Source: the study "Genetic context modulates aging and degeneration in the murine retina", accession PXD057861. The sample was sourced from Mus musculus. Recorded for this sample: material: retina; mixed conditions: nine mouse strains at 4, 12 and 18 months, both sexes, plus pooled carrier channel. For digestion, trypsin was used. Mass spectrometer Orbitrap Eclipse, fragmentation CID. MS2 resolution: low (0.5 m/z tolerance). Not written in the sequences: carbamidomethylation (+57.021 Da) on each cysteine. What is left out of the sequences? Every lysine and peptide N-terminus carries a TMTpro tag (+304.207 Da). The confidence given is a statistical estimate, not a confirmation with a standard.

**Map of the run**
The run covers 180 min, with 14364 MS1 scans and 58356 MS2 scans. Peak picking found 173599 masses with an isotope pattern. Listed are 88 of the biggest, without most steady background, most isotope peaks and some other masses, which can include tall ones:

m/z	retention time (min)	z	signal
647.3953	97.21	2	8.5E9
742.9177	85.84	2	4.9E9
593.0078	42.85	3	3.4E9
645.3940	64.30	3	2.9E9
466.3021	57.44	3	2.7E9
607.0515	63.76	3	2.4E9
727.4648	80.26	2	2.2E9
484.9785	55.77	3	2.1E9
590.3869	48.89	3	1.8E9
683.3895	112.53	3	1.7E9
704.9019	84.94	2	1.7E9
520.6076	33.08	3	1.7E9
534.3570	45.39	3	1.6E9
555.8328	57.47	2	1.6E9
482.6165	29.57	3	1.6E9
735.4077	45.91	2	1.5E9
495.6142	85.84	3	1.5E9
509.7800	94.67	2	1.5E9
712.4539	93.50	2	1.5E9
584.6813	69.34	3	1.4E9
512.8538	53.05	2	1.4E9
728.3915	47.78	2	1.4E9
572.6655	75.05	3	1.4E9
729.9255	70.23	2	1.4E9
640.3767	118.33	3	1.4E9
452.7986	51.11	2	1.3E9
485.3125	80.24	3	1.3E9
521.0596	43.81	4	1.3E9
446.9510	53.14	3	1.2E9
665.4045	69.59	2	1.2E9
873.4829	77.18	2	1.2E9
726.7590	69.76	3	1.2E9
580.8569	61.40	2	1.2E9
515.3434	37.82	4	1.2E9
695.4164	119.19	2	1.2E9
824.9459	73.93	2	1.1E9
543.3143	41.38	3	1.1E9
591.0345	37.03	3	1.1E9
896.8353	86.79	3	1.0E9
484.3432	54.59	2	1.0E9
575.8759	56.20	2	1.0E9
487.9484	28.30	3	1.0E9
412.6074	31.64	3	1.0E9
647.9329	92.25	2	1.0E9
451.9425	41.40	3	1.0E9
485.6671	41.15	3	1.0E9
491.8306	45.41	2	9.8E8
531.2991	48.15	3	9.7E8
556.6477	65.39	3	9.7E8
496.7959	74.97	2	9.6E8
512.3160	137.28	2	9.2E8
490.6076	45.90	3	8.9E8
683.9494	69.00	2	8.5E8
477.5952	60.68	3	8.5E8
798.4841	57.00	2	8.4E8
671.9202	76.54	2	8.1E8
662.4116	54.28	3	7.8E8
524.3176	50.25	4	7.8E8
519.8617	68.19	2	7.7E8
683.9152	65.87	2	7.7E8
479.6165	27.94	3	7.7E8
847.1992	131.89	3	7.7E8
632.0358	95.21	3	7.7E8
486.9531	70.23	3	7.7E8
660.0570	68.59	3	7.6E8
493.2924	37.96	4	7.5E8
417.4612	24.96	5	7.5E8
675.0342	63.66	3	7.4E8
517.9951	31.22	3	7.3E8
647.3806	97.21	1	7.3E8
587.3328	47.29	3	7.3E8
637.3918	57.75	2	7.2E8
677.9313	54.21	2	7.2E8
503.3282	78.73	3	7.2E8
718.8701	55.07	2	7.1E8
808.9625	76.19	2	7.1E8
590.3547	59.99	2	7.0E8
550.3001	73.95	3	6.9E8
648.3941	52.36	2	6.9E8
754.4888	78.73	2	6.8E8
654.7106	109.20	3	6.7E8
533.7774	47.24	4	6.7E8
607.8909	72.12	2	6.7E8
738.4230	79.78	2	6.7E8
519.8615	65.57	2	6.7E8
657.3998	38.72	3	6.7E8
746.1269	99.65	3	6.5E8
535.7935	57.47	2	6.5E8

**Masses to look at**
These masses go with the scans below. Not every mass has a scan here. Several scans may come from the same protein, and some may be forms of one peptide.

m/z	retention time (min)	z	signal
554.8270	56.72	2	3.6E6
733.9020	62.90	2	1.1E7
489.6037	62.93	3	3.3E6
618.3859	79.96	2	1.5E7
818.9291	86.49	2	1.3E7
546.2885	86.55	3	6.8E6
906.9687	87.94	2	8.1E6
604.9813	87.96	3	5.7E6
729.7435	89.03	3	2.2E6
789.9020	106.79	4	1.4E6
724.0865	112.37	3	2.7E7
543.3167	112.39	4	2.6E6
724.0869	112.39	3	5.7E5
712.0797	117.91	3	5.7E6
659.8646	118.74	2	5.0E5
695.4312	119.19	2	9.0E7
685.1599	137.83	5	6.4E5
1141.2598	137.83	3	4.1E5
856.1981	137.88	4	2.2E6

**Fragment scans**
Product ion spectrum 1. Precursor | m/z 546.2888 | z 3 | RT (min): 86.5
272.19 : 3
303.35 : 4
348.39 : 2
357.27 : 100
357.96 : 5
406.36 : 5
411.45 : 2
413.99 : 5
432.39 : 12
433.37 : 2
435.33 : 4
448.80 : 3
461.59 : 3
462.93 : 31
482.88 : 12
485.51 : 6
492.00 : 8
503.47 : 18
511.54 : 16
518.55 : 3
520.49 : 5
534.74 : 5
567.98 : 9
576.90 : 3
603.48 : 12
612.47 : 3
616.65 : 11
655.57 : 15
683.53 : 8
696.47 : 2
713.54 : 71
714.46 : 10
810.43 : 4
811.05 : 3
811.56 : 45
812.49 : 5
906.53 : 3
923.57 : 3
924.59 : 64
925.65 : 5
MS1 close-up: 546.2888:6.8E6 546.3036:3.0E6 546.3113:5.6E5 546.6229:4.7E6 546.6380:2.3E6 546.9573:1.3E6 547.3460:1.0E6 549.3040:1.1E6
Interpreted peaks:
| m/z | ion |
|---|---|
| 303.35 | y2 |
| 432.39 | y3 |
| 503.47 | y4 |
| 616.65 | y5 |
| 713.54 | y6 |
| 357.27 | y6^2 |
| 413.99 | y7^2 |
| 696.47 | b3 |
| 811.56 | b4 |
| 924.59 | b5 |
| 462.93 | b5^2 |
| 511.54 | b6^2 |
| 567.98 | b7^2 |
| 603.48 | b8^2 |
| 348.39 | y6-18^2 |
| 433.37 | y3 13C |
| 714.46 | y6 13C |
| 812.49 | b4 13C |
| 925.65 | b5 13C |
Sequence: EFDDLPLAEQR, probability 0.99

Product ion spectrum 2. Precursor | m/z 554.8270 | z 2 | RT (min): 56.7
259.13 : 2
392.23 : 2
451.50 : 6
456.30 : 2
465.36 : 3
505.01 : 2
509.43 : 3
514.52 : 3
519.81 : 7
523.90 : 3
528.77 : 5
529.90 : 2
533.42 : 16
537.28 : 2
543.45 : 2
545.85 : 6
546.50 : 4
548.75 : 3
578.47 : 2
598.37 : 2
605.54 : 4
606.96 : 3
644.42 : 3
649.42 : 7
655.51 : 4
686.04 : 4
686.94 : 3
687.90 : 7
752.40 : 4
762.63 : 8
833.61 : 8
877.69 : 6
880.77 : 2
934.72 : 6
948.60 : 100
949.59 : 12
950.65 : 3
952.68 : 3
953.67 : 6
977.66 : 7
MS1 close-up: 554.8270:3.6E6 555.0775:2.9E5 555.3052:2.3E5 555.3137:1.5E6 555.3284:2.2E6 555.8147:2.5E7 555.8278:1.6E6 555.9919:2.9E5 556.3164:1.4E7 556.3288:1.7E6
Interpreted peaks:
| m/z | ion |
|---|---|
| 644.42 | y6 |
| 465.36 | b1 |
| 578.47 | b2 |
| 649.42 | b3 |
| 762.63 | b4 |
| 833.61 | b5 |
| 934.72 | b6 |
Sequence: CLALATR, probability 0.90

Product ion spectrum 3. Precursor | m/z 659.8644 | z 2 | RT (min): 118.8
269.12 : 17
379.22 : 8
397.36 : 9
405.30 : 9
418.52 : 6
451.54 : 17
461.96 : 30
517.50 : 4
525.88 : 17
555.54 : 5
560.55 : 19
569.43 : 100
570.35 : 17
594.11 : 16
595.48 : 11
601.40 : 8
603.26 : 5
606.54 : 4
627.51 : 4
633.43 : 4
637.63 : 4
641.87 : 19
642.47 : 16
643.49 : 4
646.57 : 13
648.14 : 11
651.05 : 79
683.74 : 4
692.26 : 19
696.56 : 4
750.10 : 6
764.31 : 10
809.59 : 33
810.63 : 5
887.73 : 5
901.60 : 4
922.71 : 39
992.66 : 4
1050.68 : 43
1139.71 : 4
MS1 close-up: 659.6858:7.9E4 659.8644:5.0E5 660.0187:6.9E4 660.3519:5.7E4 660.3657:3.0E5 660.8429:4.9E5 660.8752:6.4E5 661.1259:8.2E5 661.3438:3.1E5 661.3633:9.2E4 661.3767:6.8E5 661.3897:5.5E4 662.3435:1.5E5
Interpreted peaks:
| m/z | ion |
|---|---|
| 269.12 | y2 |
| 397.36 | y3 |
| 901.60 | y7 |
| 418.52 | b1 |
| 517.50 | b2 |
| 646.57 | b3 |
| 809.59 | b4 |
| 922.71 | b5 |
| 1050.68 | b6 |
| 379.22 | y3-18 |
| 651.05 | parent-18^2 |
| 810.63 | b4 13C |
Sequence: IVEYLQSY, probability 0.99

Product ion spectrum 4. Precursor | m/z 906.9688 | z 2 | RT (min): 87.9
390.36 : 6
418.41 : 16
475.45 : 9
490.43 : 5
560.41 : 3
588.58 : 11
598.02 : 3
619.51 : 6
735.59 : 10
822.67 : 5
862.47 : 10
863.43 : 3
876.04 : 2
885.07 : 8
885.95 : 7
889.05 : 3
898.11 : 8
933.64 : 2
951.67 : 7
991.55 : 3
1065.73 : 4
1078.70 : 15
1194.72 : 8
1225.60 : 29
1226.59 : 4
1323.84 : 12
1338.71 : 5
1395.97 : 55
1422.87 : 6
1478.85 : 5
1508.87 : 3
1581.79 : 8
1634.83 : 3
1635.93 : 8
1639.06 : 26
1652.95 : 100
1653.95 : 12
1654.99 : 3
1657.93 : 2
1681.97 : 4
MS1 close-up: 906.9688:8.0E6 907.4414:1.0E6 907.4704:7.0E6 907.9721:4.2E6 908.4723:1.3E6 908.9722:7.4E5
Interpreted peaks:
| m/z | ion |
|---|---|
| 490.43 | y4 |
| 619.51 | y5 |
| 862.47 | y7 |
| 991.55 | y8 |
| 1078.70 | y9 |
| 1225.60 | y10 |
| 1338.71 | y11 |
| 1395.97 | y12 |
| 418.41 | b1 |
| 475.45 | b2 |
| 588.58 | b3 |
| 735.59 | b4 |
| 822.67 | b5 |
| 951.67 | b6 |
| 1065.73 | b7 |
| 1194.72 | b8 |
| 1323.84 | b9 |
| 1422.87 | b10 |
| 1639.06 | b12 |
| 933.64 | b6-18 |
| 390.36 | a1 |
| 560.41 | a3 |
| 898.11 | parent-18^2 |
| 863.43 | y7 13C |
| 1226.59 | y10 13C |
Sequence: IGIFSENEEVTDR, probability 0.99

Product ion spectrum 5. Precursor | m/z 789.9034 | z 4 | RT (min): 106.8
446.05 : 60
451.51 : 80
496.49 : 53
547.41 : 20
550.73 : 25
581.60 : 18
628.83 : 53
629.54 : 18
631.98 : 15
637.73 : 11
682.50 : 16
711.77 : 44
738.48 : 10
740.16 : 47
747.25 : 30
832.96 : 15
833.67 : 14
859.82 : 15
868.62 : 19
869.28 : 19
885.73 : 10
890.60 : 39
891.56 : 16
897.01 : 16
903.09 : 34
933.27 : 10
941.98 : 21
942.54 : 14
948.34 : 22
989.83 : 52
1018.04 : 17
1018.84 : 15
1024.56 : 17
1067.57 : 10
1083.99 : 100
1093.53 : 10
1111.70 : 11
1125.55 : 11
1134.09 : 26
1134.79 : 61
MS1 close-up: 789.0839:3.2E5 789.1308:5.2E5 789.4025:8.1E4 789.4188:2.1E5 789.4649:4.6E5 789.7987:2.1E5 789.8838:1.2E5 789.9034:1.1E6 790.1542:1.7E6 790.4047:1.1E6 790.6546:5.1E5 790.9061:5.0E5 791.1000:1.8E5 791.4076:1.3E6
Interpreted peaks:
| m/z | ion |
|---|---|
| 451.51 | y1 |
| 550.73 | y2 |
| 890.60 | y5 |
| 446.05 | y5^2 |
| 496.49 | y6^2 |
| 581.60 | y8^2 |
| 631.98 | y9^2 |
| 682.50 | y10^2 |
| 747.25 | y11^2 |
| 868.62 | y14^2 |
| 941.98 | y15^2 |
| 1024.56 | b6 |
| 1111.70 | b7 |
| 832.96 | b12^2 |
| 948.34 | b14^2 |
| 1083.99 | b17^2 |
| 1134.09 | b18^2 |
| 933.27 | y15-18^2 |
| 1093.53 | b7-18 |
| 989.83 | b15-18^2 |
| 1018.04 | b16-18^2 |
| 891.56 | y5 13C |
Sequence: STEECLSYFGVSETTGLTPDQVK, probability 0.99

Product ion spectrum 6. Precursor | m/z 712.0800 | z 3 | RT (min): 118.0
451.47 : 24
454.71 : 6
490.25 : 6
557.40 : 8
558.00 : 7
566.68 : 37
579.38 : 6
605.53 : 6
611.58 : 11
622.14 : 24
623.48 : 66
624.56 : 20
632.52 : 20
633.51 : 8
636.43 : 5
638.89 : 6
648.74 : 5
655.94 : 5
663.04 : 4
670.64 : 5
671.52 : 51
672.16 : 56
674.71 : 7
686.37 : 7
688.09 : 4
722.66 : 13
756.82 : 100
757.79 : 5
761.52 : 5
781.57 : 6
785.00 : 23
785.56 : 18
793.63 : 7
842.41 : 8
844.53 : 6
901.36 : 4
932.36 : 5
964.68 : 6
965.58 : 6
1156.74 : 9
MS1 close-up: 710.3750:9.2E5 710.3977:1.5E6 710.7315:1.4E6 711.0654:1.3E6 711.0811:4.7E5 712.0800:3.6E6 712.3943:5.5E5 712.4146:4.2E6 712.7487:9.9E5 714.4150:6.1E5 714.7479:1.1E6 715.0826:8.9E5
Interpreted peaks:
| m/z | ion |
|---|---|
| 451.47 | y1 |
| 566.68 | y2 |
| 623.48 | y3 |
| 722.66 | y4 |
| 793.63 | y5 |
| 632.52 | b3 |
| 557.40 | b8^2 |
| 622.14 | b9^2 |
| 671.52 | b10^2 |
| 756.82 | b12^2 |
| 785.00 | b13^2 |
| 842.41 | b14^2 |
| 605.53 | y3-18 |
| 624.56 | y3 13C |
| 633.51 | b3 13C |
Sequence: DIVPGDIVEVAVGDK, probability 0.99

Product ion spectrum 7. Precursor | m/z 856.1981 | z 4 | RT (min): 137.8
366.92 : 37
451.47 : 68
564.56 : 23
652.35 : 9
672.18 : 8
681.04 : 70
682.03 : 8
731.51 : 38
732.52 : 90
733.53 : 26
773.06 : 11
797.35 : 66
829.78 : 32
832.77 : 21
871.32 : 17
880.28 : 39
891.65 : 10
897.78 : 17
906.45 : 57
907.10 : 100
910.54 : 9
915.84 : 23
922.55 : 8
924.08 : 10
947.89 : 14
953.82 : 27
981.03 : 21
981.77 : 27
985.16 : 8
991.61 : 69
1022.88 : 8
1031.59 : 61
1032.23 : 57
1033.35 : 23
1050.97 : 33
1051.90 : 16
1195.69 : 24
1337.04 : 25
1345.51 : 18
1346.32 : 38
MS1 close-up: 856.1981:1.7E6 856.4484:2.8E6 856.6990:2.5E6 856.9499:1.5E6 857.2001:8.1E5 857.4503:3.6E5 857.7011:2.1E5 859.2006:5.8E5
Interpreted peaks:
| m/z | ion |
|---|---|
| 451.47 | y1 |
| 564.56 | y2 |
| 732.52 | y4 |
| 366.92 | y4^2 |
| 652.35 | y10^2 |
| 681.04 | y11^2 |
| 731.51 | y12^2 |
| 797.35 | y13^2 |
| 832.77 | y14^2 |
| 922.55 | b5 |
| 773.06 | b10^2 |
| 829.78 | b11^2 |
| 880.28 | b12^2 |
| 915.84 | b13^2 |
| 981.03 | b14^2 |
| 1031.59 | b15^2 |
| 1195.69 | b19^2 |
| 672.18 | y11-18^2 |
| 1337.04 | b22-18^2 |
| 1050.97 | b6 or b16-18^2 |
| 733.53 | y4 13C |
Sequence: IVEYLQSYDEITAMTGDGVNDAPALK, probability 0.90

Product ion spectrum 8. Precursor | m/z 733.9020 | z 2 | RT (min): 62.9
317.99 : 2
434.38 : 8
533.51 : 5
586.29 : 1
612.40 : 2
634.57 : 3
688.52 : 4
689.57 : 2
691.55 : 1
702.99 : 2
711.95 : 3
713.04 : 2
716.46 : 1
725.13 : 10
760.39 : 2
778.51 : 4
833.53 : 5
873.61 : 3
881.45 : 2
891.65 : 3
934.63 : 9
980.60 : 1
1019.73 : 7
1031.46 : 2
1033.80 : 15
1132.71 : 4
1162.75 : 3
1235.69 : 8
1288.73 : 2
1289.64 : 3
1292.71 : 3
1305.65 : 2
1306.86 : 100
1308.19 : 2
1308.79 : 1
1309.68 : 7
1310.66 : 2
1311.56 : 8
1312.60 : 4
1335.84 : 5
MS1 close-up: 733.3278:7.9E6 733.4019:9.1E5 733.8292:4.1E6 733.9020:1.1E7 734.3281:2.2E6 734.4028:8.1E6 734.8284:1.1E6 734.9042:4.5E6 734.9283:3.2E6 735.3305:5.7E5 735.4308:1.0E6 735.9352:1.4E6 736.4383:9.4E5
Interpreted peaks:
| m/z | ion |
|---|---|
| 833.53 | y7 |
| 934.63 | y8 |
| 1033.80 | y9 |
| 434.38 | b1 |
| 533.51 | b2 |
| 634.57 | b3 |
| 691.55 | b4 |
| 778.51 | b5 |
| 891.65 | b6 |
| 1019.73 | b7 |
| 1132.71 | b8 |
| 1292.71 | b9 |
| 873.61 | b6-18 |
| 725.13 | parent-18^2 |
Sequence: EVTGSIQLCR, probability 0.99

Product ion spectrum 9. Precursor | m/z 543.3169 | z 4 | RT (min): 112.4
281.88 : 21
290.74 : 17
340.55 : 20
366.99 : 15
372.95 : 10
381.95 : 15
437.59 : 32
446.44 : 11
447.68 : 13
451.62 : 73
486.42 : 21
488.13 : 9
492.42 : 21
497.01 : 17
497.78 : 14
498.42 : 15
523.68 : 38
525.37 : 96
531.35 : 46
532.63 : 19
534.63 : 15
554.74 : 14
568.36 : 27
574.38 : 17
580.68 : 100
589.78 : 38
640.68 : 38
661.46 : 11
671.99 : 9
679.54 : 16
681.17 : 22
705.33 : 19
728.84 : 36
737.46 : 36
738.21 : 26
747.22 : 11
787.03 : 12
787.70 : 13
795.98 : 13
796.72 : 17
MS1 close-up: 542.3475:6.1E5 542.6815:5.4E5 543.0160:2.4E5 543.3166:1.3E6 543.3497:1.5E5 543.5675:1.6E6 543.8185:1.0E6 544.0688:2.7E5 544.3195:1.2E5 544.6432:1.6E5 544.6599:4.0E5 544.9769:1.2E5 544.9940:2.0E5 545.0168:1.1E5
Interpreted peaks:
| m/z | ion |
|---|---|
| 451.62 | y1 |
| 580.68 | y2 |
| 679.54 | y3 |
| 340.55 | y3^2 |
| 447.68 | y5^2 |
| 554.74 | y7^2 |
| 640.68 | y9^2 |
| 705.33 | y10^2 |
| 661.46 | b4 |
| 497.01 | b7^2 |
| 532.63 | b8^2 |
| 488.13 | b7-18^2 |
| 523.68 | b8-18^2 |
Sequence: VGEATETALTTLVEK, probability 0.99

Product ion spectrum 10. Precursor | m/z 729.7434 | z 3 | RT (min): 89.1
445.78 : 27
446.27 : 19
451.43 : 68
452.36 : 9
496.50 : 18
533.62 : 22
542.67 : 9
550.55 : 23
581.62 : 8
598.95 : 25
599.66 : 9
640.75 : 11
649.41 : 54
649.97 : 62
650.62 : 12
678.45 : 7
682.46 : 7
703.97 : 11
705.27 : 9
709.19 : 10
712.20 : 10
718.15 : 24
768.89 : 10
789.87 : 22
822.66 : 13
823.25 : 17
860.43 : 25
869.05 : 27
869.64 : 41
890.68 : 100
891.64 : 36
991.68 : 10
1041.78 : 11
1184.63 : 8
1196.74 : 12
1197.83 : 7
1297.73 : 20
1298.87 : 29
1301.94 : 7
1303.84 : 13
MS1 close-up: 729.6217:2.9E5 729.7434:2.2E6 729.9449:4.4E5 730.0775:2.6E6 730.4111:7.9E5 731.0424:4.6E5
Relative to scan 5, this peptide measures about 969.38 Da lighter. Recurring here: that scan's y1, y2, y5, y5^2, y6^2, y8^2 and y10^2. Shifted by that mass, divided by the ion's charge: that scan's b17^2 to 598.95 (b9^2 here), b18^2 to 649.41 (b10^2 here).
Interpreted peaks:
| m/z | ion |
|---|---|
| 451.43 | y1 |
| 550.55 | y2 |
| 678.45 | y3 |
| 890.68 | y5 |
| 445.78 | y5^2 |
| 991.68 | y6 |
| 496.50 | y6^2 |
| 581.62 | y8^2 |
| 682.46 | y10^2 |
| 542.67 | b8^2 |
| 1196.74 | b9 |
| 598.95 | b9^2 |
| 1297.73 | b10 |
| 649.41 | b10^2 |
| 533.62 | b8-18^2 or y2-17 |
| 891.64 | y5 13C |
| 1197.83 | b9 13C |
Sequence: FGVSETTGLTPDQVK, probability 0.99

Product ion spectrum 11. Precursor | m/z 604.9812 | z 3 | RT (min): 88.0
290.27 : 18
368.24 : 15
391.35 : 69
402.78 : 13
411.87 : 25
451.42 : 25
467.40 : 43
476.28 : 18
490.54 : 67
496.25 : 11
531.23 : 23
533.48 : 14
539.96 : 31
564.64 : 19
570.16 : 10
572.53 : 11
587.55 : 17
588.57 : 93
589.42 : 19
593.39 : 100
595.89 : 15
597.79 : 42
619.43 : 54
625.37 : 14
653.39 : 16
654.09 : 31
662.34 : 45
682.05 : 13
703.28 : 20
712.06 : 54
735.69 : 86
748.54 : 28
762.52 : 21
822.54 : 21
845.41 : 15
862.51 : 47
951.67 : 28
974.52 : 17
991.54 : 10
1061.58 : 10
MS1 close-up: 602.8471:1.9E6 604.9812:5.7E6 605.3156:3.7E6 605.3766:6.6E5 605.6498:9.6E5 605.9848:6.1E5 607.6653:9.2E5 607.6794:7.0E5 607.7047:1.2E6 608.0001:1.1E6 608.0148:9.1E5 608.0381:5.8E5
Same neutral mass as scan 4, in a different charge state and at about the same time. Recurring here: scan 4's b3, b4, b5, b6, y4, y5, y7 and y8.
Interpreted peaks:
| m/z | ion |
|---|---|
| 290.27 | y2 |
| 391.35 | y3 |
| 490.54 | y4 |
| 619.43 | y5 |
| 748.54 | y6 |
| 862.51 | y7 |
| 991.54 | y8 |
| 496.25 | y8^2 |
| 539.96 | y9^2 |
| 588.57 | b3 |
| 735.69 | b4 |
| 822.54 | b5 |
| 411.87 | b5^2 |
| 951.67 | b6 |
| 476.28 | b6^2 |
| 533.48 | b7^2 |
| 597.79 | b8^2 |
| 662.34 | b9^2 |
| 712.06 | b10^2 |
| 762.52 | b11^2 |
| 974.52 | y8-17 |
| 1061.58 | y9-17 |
| 467.40 | b6-18^2 |
| 589.42 | b3 13C |
Sequence: IGIFSENEEVTDR, probability 0.99

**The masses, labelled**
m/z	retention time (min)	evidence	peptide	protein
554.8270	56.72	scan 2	CLALATR	Atp2a1 (or a close relative)
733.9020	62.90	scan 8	EVTGSIQLCR	Atp2a1
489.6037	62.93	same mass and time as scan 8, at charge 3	EVTGSIQLCR	Atp2a1
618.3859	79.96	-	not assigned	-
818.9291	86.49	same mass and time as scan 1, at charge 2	EFDDLPLAEQR	Atp2a1
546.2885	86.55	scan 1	EFDDLPLAEQR	Atp2a1
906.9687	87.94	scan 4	IGIFSENEEVTDR	Atp2a1
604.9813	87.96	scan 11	IGIFSENEEVTDR	Atp2a1
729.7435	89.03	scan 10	FGVSETTGLTPDQVK	Atp2a1
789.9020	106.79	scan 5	STEECLSYFGVSETTGLTPDQVK	Atp2a1
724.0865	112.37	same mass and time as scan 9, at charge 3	VGEATETALTTLVEK	Atp2a1
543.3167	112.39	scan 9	VGEATETALTTLVEK	Atp2a1
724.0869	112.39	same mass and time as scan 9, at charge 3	VGEATETALTTLVEK	Atp2a1
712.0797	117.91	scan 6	DIVPGDIVEVAVGDK	Atp2a1 (or a close relative)
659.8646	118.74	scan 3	IVEYLQSY	Atp2a1
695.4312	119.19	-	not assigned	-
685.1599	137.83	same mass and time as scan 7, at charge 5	IVEYLQSYDEITAMTGDGVNDAPALK	Atp2a1
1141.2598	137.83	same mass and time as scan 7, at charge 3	IVEYLQSYDEITAMTGDGVNDAPALK	Atp2a1
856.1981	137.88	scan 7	IVEYLQSYDEITAMTGDGVNDAPALK	Atp2a1

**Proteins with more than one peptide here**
- Scans 1, 2, 3, 4, 5, 6, 7, 8, 9, 10 and 11: 10 peptides of Sarcoplasmic/endoplasmic reticulum calcium ATPase 1 (Atp2a1, Q8R429). These scans cover residues 8-30, 144-158, 437-451, 561-567, 606-615, 639-651, 657-667 and 687-712 of its 994 residues. 2 of the peptides could also come from a close relative.